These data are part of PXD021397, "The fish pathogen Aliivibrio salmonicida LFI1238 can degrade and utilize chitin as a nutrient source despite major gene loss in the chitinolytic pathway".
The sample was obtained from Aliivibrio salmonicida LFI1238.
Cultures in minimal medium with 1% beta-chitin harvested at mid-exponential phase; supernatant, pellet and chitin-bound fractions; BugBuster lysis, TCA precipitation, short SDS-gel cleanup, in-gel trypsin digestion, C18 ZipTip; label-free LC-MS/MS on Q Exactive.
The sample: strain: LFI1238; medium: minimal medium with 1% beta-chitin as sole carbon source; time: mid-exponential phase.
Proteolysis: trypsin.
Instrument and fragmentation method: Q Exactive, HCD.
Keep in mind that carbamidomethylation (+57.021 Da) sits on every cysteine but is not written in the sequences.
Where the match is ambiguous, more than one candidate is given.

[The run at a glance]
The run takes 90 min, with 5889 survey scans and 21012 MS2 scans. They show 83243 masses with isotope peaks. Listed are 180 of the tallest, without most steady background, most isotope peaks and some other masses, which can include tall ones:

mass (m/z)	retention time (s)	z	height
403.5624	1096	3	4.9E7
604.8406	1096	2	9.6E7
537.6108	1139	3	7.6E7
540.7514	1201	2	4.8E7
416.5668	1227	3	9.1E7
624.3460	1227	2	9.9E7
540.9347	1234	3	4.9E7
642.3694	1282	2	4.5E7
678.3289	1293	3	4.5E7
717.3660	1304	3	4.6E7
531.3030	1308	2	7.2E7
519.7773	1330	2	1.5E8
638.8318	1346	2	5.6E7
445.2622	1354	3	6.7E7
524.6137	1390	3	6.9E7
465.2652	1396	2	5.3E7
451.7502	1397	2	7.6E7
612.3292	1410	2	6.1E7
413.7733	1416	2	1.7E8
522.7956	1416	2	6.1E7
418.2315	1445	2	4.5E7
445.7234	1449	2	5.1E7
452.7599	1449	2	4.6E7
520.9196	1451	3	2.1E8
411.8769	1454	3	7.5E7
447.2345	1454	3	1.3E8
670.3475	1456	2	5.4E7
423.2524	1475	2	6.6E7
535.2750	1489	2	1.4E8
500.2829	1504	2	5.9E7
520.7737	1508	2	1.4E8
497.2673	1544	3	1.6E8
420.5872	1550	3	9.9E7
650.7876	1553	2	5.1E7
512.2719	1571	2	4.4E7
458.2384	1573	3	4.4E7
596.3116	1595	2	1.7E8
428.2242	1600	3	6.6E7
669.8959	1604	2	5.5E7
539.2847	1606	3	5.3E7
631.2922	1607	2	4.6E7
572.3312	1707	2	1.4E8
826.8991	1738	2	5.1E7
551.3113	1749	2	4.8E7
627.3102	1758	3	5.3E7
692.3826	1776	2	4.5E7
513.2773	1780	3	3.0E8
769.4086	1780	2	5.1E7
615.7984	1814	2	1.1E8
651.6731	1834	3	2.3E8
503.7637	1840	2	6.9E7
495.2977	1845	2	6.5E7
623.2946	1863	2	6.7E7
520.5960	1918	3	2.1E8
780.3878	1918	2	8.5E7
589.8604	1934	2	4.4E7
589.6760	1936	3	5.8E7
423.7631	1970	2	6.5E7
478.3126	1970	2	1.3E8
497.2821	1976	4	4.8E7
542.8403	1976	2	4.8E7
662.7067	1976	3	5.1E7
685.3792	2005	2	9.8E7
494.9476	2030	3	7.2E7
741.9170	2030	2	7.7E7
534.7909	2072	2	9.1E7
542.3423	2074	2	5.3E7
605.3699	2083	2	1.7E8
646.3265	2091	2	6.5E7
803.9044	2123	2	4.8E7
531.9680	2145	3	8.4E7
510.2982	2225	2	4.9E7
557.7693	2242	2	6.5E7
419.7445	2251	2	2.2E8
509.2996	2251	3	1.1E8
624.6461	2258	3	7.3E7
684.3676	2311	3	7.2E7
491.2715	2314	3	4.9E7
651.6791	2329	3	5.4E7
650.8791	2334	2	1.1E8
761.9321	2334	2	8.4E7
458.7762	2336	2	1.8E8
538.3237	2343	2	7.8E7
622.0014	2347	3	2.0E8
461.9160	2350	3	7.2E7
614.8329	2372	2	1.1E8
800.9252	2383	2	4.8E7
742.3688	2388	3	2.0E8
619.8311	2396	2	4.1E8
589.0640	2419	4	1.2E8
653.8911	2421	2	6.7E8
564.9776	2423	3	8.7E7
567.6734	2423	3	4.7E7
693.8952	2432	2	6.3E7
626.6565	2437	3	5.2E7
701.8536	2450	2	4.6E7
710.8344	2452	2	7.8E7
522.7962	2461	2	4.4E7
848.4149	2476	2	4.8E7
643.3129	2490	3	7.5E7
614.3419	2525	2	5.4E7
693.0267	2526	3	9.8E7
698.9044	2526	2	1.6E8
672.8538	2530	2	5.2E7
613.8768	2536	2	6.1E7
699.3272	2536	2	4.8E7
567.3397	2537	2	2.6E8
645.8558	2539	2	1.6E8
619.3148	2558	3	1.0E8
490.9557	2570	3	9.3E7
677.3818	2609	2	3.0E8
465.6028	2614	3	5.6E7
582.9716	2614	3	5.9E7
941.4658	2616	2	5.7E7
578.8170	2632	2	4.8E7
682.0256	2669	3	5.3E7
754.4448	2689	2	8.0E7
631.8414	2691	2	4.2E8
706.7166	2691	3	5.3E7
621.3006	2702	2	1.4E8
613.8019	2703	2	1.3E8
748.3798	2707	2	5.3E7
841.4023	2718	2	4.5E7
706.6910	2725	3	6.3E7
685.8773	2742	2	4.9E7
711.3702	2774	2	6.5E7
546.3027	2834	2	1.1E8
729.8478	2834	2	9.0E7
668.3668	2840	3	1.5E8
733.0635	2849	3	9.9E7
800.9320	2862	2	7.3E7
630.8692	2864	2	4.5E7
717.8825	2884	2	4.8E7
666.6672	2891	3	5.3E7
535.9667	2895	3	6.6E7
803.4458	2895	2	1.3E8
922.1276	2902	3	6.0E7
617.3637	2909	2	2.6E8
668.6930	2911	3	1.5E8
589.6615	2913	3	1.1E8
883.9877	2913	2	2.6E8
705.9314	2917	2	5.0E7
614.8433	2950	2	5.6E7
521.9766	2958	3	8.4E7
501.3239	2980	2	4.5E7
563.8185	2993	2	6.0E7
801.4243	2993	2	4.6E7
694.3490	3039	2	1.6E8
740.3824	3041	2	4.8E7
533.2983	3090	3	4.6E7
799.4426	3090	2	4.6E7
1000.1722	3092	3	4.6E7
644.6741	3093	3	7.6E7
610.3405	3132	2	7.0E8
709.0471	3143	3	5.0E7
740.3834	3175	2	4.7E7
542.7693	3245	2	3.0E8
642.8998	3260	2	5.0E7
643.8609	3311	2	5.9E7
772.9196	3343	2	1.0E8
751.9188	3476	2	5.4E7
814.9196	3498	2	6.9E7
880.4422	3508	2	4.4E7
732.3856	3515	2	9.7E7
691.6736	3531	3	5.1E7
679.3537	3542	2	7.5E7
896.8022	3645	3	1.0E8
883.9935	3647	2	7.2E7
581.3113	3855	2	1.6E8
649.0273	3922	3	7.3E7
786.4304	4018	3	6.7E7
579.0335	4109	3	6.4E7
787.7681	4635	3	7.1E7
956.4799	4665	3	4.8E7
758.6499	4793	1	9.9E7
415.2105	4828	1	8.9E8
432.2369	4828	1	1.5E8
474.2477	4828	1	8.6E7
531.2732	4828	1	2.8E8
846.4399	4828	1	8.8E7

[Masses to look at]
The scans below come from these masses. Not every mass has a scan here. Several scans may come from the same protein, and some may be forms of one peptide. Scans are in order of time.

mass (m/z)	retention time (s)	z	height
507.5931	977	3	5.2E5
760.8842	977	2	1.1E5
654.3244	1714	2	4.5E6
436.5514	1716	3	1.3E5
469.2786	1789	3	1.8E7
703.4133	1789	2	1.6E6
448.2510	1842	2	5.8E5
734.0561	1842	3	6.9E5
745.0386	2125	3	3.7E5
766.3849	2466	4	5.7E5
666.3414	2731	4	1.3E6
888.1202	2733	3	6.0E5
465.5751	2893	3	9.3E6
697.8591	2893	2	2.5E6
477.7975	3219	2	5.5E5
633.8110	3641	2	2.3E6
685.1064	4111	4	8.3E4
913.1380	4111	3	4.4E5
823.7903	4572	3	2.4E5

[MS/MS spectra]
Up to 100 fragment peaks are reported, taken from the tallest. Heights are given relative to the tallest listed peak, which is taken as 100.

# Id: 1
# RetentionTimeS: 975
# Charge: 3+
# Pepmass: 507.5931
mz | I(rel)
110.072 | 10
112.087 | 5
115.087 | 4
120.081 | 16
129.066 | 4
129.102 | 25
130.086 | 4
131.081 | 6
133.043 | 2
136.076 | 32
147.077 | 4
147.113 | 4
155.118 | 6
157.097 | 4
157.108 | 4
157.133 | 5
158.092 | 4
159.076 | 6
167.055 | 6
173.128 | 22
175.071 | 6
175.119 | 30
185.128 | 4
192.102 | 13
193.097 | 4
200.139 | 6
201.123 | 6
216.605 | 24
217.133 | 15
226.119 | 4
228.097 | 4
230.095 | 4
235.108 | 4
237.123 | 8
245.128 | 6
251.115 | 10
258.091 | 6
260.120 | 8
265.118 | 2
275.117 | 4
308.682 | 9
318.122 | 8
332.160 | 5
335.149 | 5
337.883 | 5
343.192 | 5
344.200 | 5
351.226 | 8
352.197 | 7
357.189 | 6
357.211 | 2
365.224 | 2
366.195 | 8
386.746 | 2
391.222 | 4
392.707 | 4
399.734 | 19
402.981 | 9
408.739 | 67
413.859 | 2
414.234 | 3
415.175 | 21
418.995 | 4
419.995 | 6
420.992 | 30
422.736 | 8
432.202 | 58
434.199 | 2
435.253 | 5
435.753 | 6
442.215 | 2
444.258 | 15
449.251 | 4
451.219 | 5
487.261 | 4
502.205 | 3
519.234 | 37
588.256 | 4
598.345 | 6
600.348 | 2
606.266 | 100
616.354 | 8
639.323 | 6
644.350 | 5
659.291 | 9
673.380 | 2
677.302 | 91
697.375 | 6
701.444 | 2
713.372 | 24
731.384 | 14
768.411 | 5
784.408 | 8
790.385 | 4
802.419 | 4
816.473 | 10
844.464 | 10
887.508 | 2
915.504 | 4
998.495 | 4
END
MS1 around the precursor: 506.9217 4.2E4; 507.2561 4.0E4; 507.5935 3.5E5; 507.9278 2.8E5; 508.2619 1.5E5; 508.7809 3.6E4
Top hit: DKRPFSIASSPCR [99%]
Annotated peaks: 606.27: y5, 677.30: y6, 432.20: y3, 519.23: y4, 175.12: y1, 713.37: b6-H2O, 216.61: y3²⁺, 173.13: int. SI-CO, 415.18: y3-NH3, 120.08: imm. F, 217.13: int. PF-CO, 731.38: b6, 251.12: y4-H2O²⁺, 844.46: b7, 816.47: a7, 659.29: y6-H2O, 366.20: b6²⁺, 260.12: y4²⁺, 616.35: a5, 422.74: b7²⁺, 318.12: y2-NH3, 201.12: int. SI, 175.07: int. SS, 357.19: b6-H2O²⁺, 245.13: int. PF, 639.32: y11²⁺, 159.08: int. AS, 131.08: int. AS-CO, 258.09: int. PC, 335.15: y2, 112.09: imm. R-NH3, 157.13: int. IA-CO, 332.16: int. PFS, 644.35: b5, 157.11: y1-H2O, 449.25: b8-H2O²⁺, 185.13: int. IA, 588.26: y5-H2O, 158.09: y1-NH3, 790.39: y7, 235.11: int. FS, 915.50: b8, 230.10: int. PC-CO, 147.08: int. SS-CO, 226.12: b2-H2O, 502.21: y4-NH3, 133.04: imm. C(cam), 887.51: a8

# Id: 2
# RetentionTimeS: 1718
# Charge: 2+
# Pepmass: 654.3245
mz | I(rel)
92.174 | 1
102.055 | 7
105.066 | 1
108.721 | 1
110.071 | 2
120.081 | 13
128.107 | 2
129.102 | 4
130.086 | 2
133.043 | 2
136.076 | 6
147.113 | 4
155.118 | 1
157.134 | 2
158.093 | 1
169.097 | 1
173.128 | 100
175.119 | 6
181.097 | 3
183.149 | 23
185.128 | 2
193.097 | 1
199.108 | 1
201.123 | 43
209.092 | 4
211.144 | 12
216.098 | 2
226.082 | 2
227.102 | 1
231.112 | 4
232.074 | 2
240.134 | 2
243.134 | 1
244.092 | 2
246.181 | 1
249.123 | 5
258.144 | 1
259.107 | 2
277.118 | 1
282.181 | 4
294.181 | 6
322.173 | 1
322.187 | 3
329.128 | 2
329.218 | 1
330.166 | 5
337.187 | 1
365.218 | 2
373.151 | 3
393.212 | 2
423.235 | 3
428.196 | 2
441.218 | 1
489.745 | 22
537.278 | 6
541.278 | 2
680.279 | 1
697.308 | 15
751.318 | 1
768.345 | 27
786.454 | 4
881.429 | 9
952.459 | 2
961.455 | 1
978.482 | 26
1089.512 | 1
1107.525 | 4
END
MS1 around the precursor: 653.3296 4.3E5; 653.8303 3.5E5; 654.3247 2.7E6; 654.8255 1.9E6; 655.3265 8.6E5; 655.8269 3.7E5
Top hit: SIEPLACNTFR [99%]
Annotated peaks: 173.13: a2, 201.12: b2, 768.35: y6, 978.48: y8, 183.15: int. PL-CO, 489.75: y8²⁺, 697.31: y5, 120.08: imm. F, 211.14: int. PL, 881.43: y7, 102.06: imm. E, 175.12: y1, 537.28: y4, 249.12: int. TF, 330.17: b3, 231.11: int. TF-H2O, 1107.53: y9, 282.18: int. PLA, 209.09: int. EP-H2O, 423.24: y3, 322.19: y2, 185.13: int. LA, 157.13: int. LA-CO, 232.07: int. AC, 133.04: imm. C(cam), 216.10: int. NT, 961.46: y8-NH3, 680.28: y5-NH3, 1089.51: y9-H2O, 199.11: int. EP-CO, 158.09: y1-NH3, 751.32: y6-NH3, 227.10: int. EP, 441.22: y7²⁺, 243.13: int. IE

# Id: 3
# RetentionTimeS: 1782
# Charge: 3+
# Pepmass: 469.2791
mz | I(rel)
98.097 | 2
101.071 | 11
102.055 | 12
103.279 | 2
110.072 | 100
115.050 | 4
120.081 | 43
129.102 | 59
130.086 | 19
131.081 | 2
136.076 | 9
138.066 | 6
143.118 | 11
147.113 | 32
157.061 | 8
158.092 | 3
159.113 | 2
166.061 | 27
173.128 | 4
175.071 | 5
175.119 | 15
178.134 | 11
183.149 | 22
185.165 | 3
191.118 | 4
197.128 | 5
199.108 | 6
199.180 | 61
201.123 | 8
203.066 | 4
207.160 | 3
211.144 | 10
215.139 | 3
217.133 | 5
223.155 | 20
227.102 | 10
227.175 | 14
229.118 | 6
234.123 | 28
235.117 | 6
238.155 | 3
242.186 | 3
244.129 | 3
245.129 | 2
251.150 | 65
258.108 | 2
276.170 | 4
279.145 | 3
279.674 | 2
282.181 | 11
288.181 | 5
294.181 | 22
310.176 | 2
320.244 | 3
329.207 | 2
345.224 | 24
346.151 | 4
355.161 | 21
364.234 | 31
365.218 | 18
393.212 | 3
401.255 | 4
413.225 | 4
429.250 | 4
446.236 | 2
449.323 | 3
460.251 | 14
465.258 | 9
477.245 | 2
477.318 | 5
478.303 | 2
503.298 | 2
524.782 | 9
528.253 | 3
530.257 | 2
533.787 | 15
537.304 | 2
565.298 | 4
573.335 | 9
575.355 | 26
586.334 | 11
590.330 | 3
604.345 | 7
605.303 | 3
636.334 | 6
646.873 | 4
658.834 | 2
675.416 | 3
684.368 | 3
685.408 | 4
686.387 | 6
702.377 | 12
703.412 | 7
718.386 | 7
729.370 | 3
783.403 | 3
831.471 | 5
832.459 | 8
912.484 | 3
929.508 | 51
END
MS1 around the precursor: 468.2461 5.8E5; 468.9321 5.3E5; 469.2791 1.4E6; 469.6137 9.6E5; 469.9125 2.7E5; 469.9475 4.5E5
Top hit: ILLHPEQPIAFK [99%]
Annotated peaks: 110.07: imm. H, 251.15: int. LH, 199.18: a2, 129.10: y1-H2O, 929.51: y8, 120.08: imm. F, 147.11: y1, 364.23: int. LLH, 575.36: y5, 183.15: int. PI-CO, 294.18: y2, 355.16: int. PEQ, 223.16: int. LH-CO, 130.09: y1-NH3, 365.22: y3, 533.79: y9²⁺, 227.18: b2, 102.06: imm. E, 101.07: imm. Q, 282.18: int. PIA, 211.14: int. PI, 227.10: int. PE, 465.26: y8²⁺, 524.78: y9-H2O²⁺, 832.46: y7, 703.41: b6, 636.33: int. PEQPIA, 686.39: y6-NH3, 235.12: int. HP, 199.11: int. PE-CO, 477.32: b4, 288.18: y5²⁺, 831.47: b7, 565.30: int. PEQPI, 276.17: y2-H2O, 685.41: b6-H2O, 429.25: int. PIAF, 646.87: y11²⁺, 675.42: a6, 912.48: y8-NH3, 590.33: y10²⁺, 449.32: a4, 478.30: y4, 258.11: int. EQ, 477.25: int. LHPE

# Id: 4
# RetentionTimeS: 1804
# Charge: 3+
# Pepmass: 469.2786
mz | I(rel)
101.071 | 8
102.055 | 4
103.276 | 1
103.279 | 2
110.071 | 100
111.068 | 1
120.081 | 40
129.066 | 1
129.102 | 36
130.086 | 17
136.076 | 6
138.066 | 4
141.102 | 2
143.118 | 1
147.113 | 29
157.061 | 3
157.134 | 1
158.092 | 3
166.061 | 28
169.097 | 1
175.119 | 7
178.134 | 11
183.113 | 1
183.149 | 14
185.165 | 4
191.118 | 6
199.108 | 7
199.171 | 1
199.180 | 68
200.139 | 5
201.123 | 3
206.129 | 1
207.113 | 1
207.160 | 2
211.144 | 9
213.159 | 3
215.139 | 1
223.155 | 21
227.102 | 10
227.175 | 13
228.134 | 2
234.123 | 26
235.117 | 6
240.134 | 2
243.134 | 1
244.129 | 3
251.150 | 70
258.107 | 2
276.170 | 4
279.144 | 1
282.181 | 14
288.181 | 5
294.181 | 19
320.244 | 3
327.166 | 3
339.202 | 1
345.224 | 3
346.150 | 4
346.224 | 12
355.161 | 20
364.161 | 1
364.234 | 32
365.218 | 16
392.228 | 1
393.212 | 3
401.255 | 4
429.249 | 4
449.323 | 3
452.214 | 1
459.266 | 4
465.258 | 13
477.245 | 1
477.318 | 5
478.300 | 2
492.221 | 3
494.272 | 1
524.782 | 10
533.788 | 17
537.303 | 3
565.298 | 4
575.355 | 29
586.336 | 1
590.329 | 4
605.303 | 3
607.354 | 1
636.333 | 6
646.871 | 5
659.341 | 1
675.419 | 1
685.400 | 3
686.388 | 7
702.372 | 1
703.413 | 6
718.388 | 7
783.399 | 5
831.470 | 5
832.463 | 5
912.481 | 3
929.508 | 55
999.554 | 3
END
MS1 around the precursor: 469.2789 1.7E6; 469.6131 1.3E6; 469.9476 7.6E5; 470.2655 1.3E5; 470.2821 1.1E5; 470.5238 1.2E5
The same precursor as scan 3 and at about the same time. The peaks in common include that scan's y5, y5²⁺, y7, y8, y8²⁺, y9²⁺, y10²⁺ and y11²⁺.
Top hit: ILLHPEQPIAFK [99%]
Annotated peaks: 110.07: imm. H, 251.15: int. LH, 199.18: a2, 929.51: y8, 120.08: imm. F, 129.10: y1-H2O, 364.23: int. LLH, 147.11: y1, 575.36: y5, 223.16: int. LH-CO, 355.16: int. PEQ, 294.18: y2, 533.79: y9²⁺, 130.09: y1-NH3, 365.22: y3, 183.15: int. PI-CO, 282.18: int. PIA, 227.18: b2, 465.26: y8²⁺, 524.78: y9-H2O²⁺, 227.10: int. PE, 211.14: int. PI, 101.07: imm. Q, 199.11: int. PE-CO, 686.39: y6-NH3, 703.41: b6, 636.33: int. PEQPIA, 235.12: int. HP, 831.47: b7, 477.32: b4, 832.46: y7, 646.87: y11²⁺, 288.18: y5²⁺, 346.15: int. HPE-H2O, 429.25: int. PIAF, 102.06: imm. E, 276.17: y2-H2O, 565.30: int. PEQPI, 590.33: y10²⁺, 912.48: y8-NH3, 449.32: a4, 685.40: b6-H2O, 492.22: int. HPEQ, 478.30: y4, 258.11: int. EQ, 183.11: y3²⁺, 339.20: int. QPI, 364.16: int. HPE, 477.25: int. LHPE, 452.21: int. PEQP, 675.42: a6

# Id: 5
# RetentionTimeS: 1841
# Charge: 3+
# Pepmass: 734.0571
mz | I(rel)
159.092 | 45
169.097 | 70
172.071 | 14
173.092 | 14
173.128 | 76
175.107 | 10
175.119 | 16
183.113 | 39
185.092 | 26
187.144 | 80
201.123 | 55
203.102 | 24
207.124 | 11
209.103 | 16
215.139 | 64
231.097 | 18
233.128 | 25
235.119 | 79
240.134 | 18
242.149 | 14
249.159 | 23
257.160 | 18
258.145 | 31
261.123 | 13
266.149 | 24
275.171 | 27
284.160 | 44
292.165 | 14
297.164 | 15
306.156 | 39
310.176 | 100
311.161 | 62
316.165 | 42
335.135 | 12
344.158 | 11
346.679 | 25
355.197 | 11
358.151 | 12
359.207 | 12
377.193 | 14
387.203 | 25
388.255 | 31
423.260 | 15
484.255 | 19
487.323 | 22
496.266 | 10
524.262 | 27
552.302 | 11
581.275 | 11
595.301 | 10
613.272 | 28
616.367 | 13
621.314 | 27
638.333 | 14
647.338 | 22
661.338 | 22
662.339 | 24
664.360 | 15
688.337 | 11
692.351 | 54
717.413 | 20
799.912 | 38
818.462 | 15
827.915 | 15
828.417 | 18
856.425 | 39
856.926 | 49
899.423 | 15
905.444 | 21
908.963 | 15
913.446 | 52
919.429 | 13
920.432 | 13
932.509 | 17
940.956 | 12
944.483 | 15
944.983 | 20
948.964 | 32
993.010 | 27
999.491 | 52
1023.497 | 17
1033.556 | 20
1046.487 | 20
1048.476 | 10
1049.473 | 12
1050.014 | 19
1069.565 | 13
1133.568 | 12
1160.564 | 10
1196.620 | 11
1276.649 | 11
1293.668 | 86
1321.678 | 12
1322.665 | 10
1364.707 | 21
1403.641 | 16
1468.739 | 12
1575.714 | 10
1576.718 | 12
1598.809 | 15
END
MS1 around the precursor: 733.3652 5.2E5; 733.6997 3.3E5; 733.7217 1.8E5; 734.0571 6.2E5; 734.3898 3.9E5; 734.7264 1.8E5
Top hit: ITPAFAPHAPYTNTTEVLQK selected as M+1 [99%]
Annotated peaks: 1293.67: y11, 187.14: a2, 215.14: b2, 856.93: b16²⁺, 316.17: int. PAF, 306.16: int. APH, 799.91: y14²⁺, 258.15: y2-NH3, 388.26: y3, 275.17: y2, 621.31: int. PAFAPH, 993.01: y18²⁺, 387.20: int. PAFA, 662.34: y18³⁺, 487.32: y4, 647.34: y11²⁺, 1364.71: y12, 1033.56: y9, 944.98: y17²⁺ M+1, 717.41: y6, 484.26: int. PAFAP, 257.16: y2-H2O, 932.51: y8, 944.48: y17²⁺, 908.96: y16²⁺, 1598.81: y14, 818.46: y7, 377.19: int. APHA, 638.33: y11-H2O²⁺, 616.37: y5, 359.21: y6²⁺, 1196.62: y10, 1276.65: y11-NH3

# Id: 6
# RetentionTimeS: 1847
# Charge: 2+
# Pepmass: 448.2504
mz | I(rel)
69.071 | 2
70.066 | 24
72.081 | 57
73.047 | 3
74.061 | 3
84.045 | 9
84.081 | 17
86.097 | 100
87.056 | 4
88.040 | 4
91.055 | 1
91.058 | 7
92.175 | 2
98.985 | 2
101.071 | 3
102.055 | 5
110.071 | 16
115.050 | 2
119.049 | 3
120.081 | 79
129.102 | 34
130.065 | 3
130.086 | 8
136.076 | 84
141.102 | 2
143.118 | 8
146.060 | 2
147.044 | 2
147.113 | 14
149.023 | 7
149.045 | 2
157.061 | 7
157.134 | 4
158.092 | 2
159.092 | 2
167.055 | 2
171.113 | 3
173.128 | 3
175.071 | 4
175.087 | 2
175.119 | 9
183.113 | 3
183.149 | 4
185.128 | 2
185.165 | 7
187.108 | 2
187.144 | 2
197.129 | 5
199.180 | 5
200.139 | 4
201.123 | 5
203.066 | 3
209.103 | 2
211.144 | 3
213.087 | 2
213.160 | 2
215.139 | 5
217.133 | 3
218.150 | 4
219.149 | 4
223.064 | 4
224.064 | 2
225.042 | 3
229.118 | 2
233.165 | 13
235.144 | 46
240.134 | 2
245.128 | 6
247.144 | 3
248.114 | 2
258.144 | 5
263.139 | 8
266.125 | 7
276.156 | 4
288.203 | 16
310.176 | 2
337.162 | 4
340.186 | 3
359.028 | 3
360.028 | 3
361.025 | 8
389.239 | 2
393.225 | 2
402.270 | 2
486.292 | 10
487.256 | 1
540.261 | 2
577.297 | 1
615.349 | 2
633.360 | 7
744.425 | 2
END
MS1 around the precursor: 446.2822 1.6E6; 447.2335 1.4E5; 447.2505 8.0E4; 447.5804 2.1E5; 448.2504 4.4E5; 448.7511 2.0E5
Top hit: YVFPLEK [99%]
Annotated peaks: 86.10: imm. L/I, 136.08: imm. Y, 120.08: imm. F, 72.08: imm. V, 235.14: a2, 129.10: y1-H2O, 70.07: imm. P, 84.08: imm. K-NH3, 147.11: y1, 486.29: y4, 84.05: imm. E-H2O, 263.14: b2, 130.09: y1-NH3, 633.36: y5, 245.13: b2-H2O, 102.06: imm. E, 258.14: y2-H2O, 219.15: int. VF-CO, 276.16: y2, 183.15: int. PL-CO, 211.14: int. PL, 247.14: int. VF, 340.19: int. PLE, 389.24: y3, 615.35: y5-H2O, 487.26: int. FPLE

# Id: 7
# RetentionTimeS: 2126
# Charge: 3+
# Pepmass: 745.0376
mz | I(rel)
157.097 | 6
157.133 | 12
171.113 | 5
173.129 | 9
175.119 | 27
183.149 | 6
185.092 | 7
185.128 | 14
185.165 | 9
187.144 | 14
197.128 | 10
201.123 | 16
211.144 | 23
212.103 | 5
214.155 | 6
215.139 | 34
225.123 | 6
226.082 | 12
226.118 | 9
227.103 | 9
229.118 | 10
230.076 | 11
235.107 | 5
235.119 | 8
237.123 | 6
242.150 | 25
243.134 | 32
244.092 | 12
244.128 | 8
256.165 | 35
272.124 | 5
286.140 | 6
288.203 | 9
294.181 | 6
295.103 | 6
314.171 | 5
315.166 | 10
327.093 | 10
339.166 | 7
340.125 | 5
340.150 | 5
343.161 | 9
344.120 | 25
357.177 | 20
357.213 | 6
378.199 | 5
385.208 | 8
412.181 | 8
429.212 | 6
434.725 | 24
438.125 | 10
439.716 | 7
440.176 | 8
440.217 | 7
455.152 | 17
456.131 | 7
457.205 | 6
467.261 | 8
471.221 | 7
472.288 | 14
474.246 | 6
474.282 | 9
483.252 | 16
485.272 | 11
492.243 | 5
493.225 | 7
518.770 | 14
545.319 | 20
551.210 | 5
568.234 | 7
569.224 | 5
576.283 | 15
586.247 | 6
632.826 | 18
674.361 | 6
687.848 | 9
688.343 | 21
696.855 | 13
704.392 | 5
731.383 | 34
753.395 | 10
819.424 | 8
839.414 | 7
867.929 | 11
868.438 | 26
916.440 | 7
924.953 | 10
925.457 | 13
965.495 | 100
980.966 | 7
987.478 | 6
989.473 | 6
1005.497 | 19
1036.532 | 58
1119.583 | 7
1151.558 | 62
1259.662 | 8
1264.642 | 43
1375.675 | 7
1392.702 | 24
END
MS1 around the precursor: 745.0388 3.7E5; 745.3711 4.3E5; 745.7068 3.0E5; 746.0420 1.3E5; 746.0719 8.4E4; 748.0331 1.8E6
Top hit: AALENGGDIQIDAPHGEAWIR [99%]
Annotated peaks: 965.50: y8, 1151.56: y10, 1036.53: y9, 1264.64: y11, 256.17: b3, 215.14: int. LE-CO, 731.38: y6, 243.13: int. LE, 175.12: y1, 868.44: y7, 344.12: int. NGGD, 242.15: int. IQ, 1392.70: y12, 434.73: y7²⁺, 688.34: y12-NH3²⁺, 545.32: y4, 357.18: int. LEN, 632.83: y11²⁺, 201.12: int. DI-CO, 483.25: y8²⁺, 576.28: y10²⁺, 185.13: int. AL, 518.77: y9²⁺, 696.86: y12²⁺, 925.46: y17²⁺ M+1, 157.13: int. AL-CO, 867.93: y16²⁺, 230.08: int. GGD, 753.40: y13²⁺, 229.12: int. DI, 924.95: y17²⁺, 687.85: y12-H2O²⁺, 474.28: y3, 343.16: int. GGDI, 288.20: y2, 385.21: b4, 235.12: int. PH, 839.41: y15²⁺, 980.97: y18-NH3²⁺, 916.44: y17-NH3²⁺, 339.17: int. LEN-H2O, 1375.68: y12-NH3, 225.12: int. LE-H2O, 286.14: int. GDI, 357.21: a4, 214.16: int. IQ-CO, 989.47: y18²⁺, 674.36: y5, 474.25: y8-H2O²⁺, 314.17: int. ALE
Another precursor seems to contribute: GADKLWDLVNGSSK/2 at m/z 745.39, with 244.09: b3, 378.20: y4, 485.27: b5, 492.24: y5, 704.39: y7, 819.42: y8, 1005.50: y9

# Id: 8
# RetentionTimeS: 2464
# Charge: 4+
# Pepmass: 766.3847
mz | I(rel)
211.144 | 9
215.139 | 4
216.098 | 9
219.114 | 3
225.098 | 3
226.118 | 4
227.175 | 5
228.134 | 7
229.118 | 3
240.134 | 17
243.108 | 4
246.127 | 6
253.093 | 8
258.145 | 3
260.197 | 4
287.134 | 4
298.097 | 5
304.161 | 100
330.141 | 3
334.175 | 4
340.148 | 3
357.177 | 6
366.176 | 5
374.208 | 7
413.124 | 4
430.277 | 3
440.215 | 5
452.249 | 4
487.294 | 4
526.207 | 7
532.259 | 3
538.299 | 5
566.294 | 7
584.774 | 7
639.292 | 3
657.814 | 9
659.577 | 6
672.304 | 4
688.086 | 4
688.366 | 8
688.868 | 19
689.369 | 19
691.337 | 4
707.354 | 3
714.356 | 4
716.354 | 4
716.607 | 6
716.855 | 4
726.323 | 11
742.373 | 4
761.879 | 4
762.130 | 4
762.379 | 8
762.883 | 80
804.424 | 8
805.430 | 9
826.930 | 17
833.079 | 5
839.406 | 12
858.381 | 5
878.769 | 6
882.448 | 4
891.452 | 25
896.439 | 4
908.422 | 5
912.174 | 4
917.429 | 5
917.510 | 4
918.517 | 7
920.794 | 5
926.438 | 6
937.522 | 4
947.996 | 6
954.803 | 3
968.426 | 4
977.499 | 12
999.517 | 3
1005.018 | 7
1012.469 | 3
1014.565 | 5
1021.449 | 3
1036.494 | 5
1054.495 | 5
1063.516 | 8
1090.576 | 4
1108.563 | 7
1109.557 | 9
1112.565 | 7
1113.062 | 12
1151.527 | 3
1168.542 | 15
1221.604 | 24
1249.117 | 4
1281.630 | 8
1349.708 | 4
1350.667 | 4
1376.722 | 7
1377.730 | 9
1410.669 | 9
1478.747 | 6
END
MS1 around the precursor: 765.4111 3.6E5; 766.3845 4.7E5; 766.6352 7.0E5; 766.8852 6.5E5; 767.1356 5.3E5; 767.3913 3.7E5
Top hit: SILDHCISQNIEKPIYLYWGGRDER [99%]
Annotated peaks: 304.16: y2, 762.88: y12²⁺, 891.45: y14²⁺, 826.93: y13²⁺, 240.13: int. EK-H2O, 1168.54: b10, 839.41: b7, 1113.06: y18²⁺ M+1, 726.32: b6, 216.10: int. SQ, 1410.67: b12, 211.14: int. PI, 657.81: y10²⁺, 253.09: int. DH, 762.38: precursor-NH3⁴⁺ M+1, 1281.63: b11, 526.21: int. LDHC, 1005.02: y16²⁺, 228.13: int. NI, 374.21: int. PIY, 1112.57: y18²⁺, 584.77: b10²⁺, 566.29: b5, 948.00: y15²⁺, 716.61: y23⁴⁺ M+1, 878.77: y21³⁺, 926.44: b8, 357.18: int. NIE, 298.10: int. HC, 1036.49: b9-H2O, 1054.50: b9, 440.22: int. YLY, 366.18: int. LDH, 833.08: y20³⁺, 227.18: int. IL, 858.38: y7-NH3, 908.42: b8-H2O, 538.30: a5, 882.45: y14-H2O²⁺, 487.29: int. PIYL, 716.86: y23⁴⁺ M+2, 716.35: y23⁴⁺, 413.12: int. DHC, 287.13: y2-NH3, 761.88: precursor-H2O⁴⁺, 714.36: y11²⁺, 243.11: int. QN, 672.30: y6-NH3, 1249.12: y20²⁺, 688.09: y22⁴⁺, 762.13: precursor-NH3⁴⁺, 229.12: int. LD, 225.10: int. DH-CO, 954.80: y23³⁺, 258.15: int. EK, 330.14: int. SQN, 1021.45: y8-NH3

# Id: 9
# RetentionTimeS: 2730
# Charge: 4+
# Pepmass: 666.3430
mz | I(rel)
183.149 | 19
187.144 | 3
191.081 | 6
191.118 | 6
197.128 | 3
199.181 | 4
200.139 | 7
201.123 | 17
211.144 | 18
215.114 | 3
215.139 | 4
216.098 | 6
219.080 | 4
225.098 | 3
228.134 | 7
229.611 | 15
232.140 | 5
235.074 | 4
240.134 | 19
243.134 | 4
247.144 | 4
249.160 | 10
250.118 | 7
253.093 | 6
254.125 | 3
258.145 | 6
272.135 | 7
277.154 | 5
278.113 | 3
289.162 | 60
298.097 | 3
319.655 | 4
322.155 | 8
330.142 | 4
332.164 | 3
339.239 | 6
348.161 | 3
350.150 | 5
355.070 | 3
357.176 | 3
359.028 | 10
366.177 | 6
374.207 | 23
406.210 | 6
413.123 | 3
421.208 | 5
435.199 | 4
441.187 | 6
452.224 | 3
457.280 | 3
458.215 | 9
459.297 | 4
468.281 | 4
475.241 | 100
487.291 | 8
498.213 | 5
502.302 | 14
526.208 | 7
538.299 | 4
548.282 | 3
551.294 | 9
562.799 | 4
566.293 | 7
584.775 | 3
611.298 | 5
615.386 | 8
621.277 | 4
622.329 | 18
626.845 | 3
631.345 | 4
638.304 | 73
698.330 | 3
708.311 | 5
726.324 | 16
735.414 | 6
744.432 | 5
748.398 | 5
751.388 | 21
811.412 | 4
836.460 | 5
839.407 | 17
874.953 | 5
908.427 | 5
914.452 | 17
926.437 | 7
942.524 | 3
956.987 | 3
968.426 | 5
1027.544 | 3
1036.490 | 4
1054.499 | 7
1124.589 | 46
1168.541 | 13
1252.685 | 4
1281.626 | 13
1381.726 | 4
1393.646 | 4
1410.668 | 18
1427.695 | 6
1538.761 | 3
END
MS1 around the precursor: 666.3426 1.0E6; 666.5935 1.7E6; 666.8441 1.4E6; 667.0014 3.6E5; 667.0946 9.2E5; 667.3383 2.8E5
Relative to scan 8, the neutral mass is about 400.17 Da lighter. Recurring here: that scan's b6, b7, b8, b9, b10, b10²⁺, b11 and b12. Shifted by that mass, divided by the ion's charge: scan 8's y12²⁺ to 562.80 (y9²⁺ here), y13²⁺ to 626.85 (y10²⁺ here).
Top hit: SILDHCISQNIEKPIYLYWGGR [99%]
Annotated peaks: 475.24: y4, 638.30: y5, 289.16: y3, 1124.59: y9, 374.21: int. PIY, 751.39: y6, 183.15: int. PI-CO, 240.13: int. EK-H2O, 211.14: int. PI, 1410.67: b12, 839.41: b7, 201.12: b2, 914.45: y7, 726.32: b6, 229.61: y4-NH3²⁺, 502.30: int. KPIY, 1281.63: b11, 1168.54: b10, 249.16: int. IY-CO, 458.22: y4-NH3, 487.29: int. PIYL, 322.16: int. YW-CO, 200.14: int. NI-CO, 272.14: y3-NH3, 1054.50: b9, 526.21: int. LDHC, 566.29: b5, 926.44: b8, 228.13: int. NI, 366.18: int. LDH, 258.15: int. EK, 339.24: int. KPI, 253.09: int. DH, 216.10: int. SQ, 232.14: y2, 277.15: int. IY, 350.15: int. YW, 874.95: b15²⁺, 498.21: int. HCIS, 708.31: b6-H2O, 908.43: b8-H2O, 1252.69: y10, 468.28: int. IEKP, 538.30: a5, 319.66: y5²⁺, 621.28: y5-NH3, 1393.65: b12-NH3, 215.14: int. IE-CO, 1036.49: b9-H2O, 1381.73: y11, 330.14: int. SQN, 562.80: y9²⁺, 811.41: a7, 243.13: int. IE, 298.10: int. HC, 626.85: y10²⁺, 548.28: b5-H2O, 698.33: a6, 584.78: b10²⁺, 1027.54: y8, 215.11: y2-NH3, 357.18: int. NIE, 225.10: int. DH-CO, 413.12: int. DHC, 1538.76: b13

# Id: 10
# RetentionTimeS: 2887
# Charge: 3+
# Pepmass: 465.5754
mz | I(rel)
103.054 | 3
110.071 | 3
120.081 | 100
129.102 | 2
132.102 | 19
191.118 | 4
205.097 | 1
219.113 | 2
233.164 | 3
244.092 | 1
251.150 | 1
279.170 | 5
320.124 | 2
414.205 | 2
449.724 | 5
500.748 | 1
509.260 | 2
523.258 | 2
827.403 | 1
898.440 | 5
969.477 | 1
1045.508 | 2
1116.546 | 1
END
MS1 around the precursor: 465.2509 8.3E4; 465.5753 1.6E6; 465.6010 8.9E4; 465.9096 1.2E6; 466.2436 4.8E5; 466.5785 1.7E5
Top hit: KEHLFGDAFAFI [90%]
Annotated peaks: 120.08: imm. F, 132.10: y1, 279.17: y2, 898.44: b8, 449.72: b8²⁺, 191.12: int. AF-CO, 110.07: imm. H, 219.11: int. AF, 414.21: b7²⁺, 523.26: b9²⁺, 1045.51: b9, 320.12: int. FGD, 251.15: int. HL, 1116.55: b10, 827.40: b7, 205.10: int. FG, 244.09: int. GDA

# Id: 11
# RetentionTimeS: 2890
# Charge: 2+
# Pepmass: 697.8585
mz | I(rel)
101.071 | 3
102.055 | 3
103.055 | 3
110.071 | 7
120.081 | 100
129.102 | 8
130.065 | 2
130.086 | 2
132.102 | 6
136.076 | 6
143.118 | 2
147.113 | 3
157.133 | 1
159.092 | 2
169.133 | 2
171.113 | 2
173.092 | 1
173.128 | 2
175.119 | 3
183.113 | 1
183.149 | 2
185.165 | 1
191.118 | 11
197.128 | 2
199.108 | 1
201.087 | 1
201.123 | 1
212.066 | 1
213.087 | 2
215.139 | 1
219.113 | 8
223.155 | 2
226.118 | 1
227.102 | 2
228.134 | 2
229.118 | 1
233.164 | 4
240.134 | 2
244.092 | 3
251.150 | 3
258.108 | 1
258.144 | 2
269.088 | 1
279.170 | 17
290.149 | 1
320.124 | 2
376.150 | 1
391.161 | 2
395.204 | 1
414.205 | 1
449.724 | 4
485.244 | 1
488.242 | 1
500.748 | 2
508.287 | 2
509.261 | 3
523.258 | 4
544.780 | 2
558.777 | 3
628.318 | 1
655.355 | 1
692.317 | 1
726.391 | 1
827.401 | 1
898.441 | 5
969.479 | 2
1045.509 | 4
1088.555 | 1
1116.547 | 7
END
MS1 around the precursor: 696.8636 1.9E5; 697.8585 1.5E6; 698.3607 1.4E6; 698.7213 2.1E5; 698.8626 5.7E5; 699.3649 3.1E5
The same neutral mass as scan 10, in a different charge state and at about the same time. Shared peaks include that scan's b7²⁺, b8, b8²⁺, b9, b9²⁺, b10, y1 and y2.
Top hit: KEHLFGDAFAFI [99%]
Annotated peaks: 120.08: imm. F, 279.17: y2, 191.12: int. AF-CO, 219.11: int. AF, 1116.55: b10, 110.07: imm. H, 132.10: y1, 898.44: b8, 449.72: b8²⁺, 523.26: b9²⁺, 1045.51: b9, 251.15: int. HL, 558.78: b10²⁺, 244.09: int. GDA, 102.06: imm. E, 508.29: b4, 258.14: b2, 240.13: b2-H2O, 223.16: int. HL-CO, 391.16: int. FGDA, 320.12: int. FGD, 414.21: b7²⁺, 655.36: b5, 827.40: b7, 1088.56: a10, 395.20: b3, 290.15: int. AFA

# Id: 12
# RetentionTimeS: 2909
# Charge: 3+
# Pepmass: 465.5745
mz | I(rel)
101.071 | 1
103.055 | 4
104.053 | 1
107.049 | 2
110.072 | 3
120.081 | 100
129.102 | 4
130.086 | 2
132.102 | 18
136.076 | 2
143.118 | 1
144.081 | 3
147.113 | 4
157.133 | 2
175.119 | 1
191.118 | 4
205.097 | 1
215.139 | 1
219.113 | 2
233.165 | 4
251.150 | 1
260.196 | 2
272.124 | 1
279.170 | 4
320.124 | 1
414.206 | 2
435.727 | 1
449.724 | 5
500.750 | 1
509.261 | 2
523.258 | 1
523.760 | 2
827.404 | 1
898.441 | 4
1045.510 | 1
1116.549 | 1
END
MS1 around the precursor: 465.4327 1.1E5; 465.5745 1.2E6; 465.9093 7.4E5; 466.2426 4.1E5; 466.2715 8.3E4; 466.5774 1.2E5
Same neutral mass as scan 11, at another charge and at about the same time. Shared peaks include that scan's b7²⁺, b8, b8²⁺, b9, b9²⁺, b10, y1 and y2.
Top hit: KEHLFGDAFAFI [90%]
Annotated peaks: 120.08: imm. F, 132.10: y1, 449.72: b8²⁺, 279.17: y2, 898.44: b8, 191.12: int. AF-CO, 110.07: imm. H, 219.11: int. AF, 414.21: b7²⁺, 205.10: int. FG, 251.15: int. HL, 1116.55: b10, 1045.51: b9, 523.26: b9²⁺, 320.12: int. FGD, 827.40: b7

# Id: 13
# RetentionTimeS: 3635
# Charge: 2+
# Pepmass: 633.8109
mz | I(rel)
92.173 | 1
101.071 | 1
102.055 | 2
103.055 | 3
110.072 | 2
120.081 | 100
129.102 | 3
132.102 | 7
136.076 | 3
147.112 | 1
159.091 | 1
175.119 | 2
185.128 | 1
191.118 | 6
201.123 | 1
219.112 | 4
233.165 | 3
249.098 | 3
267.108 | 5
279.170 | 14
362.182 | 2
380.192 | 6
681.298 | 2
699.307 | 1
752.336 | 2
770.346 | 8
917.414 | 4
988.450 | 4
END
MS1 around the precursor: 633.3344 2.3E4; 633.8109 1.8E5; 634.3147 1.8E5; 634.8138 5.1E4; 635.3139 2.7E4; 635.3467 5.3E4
Against scan 12, the neutral mass is about 128.09 Da lighter. Shared peaks include scan 12's y1 and y2. Moved by the same mass: that scan's b7 to 699.31 (b6 here), b8 to 770.35 (b7 here), b9 to 917.41 (b8 here), b10 to 988.45 (b9 here).
Top hit: EHLFGDAFAFI [99%]
Annotated peaks: 120.08: imm. F, 279.17: y2, 770.35: b7, 132.10: y1, 380.19: b3, 191.12: int. AF-CO, 267.11: b2, 219.11: int. AF, 917.41: b8, 988.45: b9, 249.10: b2-H2O, 110.07: imm. H, 752.34: b7-H2O, 362.18: b3-H2O, 681.30: b6-H2O, 102.06: a1, 699.31: b6

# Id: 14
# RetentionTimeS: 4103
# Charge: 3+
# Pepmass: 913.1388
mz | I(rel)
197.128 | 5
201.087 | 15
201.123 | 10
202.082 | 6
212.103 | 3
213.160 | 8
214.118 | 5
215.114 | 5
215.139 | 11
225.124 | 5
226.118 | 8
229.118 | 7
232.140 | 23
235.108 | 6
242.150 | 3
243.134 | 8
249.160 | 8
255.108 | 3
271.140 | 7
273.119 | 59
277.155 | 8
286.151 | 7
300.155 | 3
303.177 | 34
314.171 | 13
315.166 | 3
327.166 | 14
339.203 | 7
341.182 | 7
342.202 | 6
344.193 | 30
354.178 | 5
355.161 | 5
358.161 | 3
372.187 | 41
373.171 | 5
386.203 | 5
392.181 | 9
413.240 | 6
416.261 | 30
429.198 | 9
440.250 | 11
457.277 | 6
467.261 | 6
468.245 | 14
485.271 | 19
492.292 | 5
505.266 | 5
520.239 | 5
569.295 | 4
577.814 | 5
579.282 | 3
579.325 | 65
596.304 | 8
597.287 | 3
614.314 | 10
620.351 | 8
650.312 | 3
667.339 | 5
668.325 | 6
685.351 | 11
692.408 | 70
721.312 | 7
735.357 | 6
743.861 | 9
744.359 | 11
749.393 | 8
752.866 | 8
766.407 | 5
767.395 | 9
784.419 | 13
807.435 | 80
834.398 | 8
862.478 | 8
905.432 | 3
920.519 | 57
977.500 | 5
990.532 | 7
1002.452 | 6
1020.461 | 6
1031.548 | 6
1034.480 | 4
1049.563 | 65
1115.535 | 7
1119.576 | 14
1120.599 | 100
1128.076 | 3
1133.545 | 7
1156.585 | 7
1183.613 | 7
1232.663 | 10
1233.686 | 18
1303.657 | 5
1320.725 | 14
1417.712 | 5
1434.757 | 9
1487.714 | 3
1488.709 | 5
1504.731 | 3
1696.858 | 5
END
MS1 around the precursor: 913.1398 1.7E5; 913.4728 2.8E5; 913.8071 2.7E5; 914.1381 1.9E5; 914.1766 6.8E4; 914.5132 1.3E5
Top hit: TGNVLEAVKEDFNSLAELDIYIAGR [99%]
Annotated peaks: 1120.60: y10, 807.44: y7, 692.41: y6, 1049.56: y9, 579.33: y5, 273.12: b3, 920.52: y8, 372.19: b4, 303.18: y3, 344.19: a4, 416.26: y4, 232.14: y2, 485.27: b5, 1233.69: y11, 201.09: int. EA, 1320.73: y12, 468.25: b5-NH3, 314.17: int. LEA, 784.42: b8, 685.35: b7, 744.36: b14-NH3²⁺, 215.14: int. LE-CO, 614.31: b6, 201.12: int. SL, 743.86: b14-H2O²⁺, 1434.76: y13, 392.18: int. DIY, 767.40: b8-NH3, 429.20: int. AELD, 243.13: int. LE, 277.16: int. IY, 752.87: b14²⁺, 213.16: int. VL, 249.16: int. IY-CO, 596.30: b6-H2O, 1183.61: y21²⁺, 271.14: int. GNV, 286.15: y3-NH3, 1156.59: b11, 229.12: int. LD, 1031.55: y9-H2O, 668.33: b7-NH3, 457.28: a5, 413.24: int. VLEA, 467.26: b5-H2O, 202.08: int. NS, 342.20: int. VLE, 1303.66: b12, 354.18: b4-H2O, 520.24: int. KEDF, 355.16: b4-NH3, 766.41: b8-H2O, 1696.86: y15, 505.27: int. LDIY, 977.50: y17²⁺, 215.11: y2-NH3, 667.34: b7-H2O, 386.20: int. NSLA, 225.12: int. LE-H2O, 373.17: int. KED, 214.12: int. NV, 255.11: b3-H2O, 300.16: int. EAV, 1504.73: b14, 315.17: int. NSL, 242.15: int. IAG, 358.16: int. ELD, 597.29: b6-NH3

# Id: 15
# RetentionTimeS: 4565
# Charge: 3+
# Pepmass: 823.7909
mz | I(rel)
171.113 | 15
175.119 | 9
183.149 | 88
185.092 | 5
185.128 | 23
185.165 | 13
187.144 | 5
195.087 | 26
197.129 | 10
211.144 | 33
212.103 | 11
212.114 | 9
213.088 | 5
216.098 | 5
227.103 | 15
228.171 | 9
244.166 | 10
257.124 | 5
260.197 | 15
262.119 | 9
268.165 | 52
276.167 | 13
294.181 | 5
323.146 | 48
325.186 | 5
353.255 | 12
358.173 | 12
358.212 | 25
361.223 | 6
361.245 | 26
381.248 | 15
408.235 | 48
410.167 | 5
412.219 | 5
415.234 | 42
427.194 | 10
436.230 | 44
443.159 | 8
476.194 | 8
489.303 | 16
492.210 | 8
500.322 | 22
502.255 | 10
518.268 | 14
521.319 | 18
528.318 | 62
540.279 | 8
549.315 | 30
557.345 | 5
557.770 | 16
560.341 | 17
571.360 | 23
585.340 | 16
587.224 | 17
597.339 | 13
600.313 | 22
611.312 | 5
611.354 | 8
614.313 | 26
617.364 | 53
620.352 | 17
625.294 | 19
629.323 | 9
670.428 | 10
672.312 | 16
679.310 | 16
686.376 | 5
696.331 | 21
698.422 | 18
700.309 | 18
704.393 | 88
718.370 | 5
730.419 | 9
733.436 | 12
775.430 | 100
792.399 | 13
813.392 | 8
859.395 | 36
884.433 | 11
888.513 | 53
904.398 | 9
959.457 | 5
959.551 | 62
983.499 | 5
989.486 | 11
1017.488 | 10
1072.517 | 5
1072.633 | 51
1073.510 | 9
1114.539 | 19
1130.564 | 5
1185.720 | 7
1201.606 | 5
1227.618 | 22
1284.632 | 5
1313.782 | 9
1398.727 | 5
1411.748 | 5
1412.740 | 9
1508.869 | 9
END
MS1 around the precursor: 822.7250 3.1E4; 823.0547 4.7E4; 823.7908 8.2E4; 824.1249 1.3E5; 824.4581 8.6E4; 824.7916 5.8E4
Top hit: none found

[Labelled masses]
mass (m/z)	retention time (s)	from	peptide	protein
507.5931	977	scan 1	DKRPFSIASSPCR	fre
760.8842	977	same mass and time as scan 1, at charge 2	DKRPFSIASSPCR	fre
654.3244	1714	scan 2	SIEPLACNTFR	fre
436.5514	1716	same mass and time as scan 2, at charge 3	SIEPLACNTFR	fre
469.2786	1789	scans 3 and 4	ILLHPEQPIAFK	fre
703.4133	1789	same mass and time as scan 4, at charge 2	ILLHPEQPIAFK	fre
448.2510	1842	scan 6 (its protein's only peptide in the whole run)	YVFPLEK	Amidohydrolase (B6EKC7) (rests on one peptide)
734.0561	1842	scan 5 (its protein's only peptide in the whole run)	ITPAFAPHAPYTNTTEVLQK selected as M+1	Amidohydrolase (B6EKC7) (rests on one peptide)
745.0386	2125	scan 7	AALENGGDIQIDAPHGEAWIR	fre
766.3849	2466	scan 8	SILDHCISQNIEKPIYLYWGGRDER	fre
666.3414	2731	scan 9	SILDHCISQNIEKPIYLYWGGR	fre
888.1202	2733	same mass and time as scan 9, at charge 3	SILDHCISQNIEKPIYLYWGGR	fre
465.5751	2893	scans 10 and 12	KEHLFGDAFAFI	fre
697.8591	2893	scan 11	KEHLFGDAFAFI	fre
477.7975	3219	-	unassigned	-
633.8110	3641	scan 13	EHLFGDAFAFI	fre
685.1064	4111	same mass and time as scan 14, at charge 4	TGNVLEAVKEDFNSLAELDIYIAGR	fre
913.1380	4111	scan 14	TGNVLEAVKEDFNSLAELDIYIAGR	fre
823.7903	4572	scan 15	unassigned	-

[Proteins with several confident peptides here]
- Scans 1, 2, 3, 4, 7, 8, 9, 10, 11, 12, 13 and 14: 9 peptides of NAD(P)H-flavin reductase (fre, B6EPB0). These scans cover residues 9-31, 44-56, 83-103, 124-148, 182-206 and 225-236 of its 236 residues.
- Scans 5 and 6: 2 peptides of Amidohydrolase (VSAL_I1326, B6EKC7). These scans cover residues 114-120 and 205-224 of its 469 residues.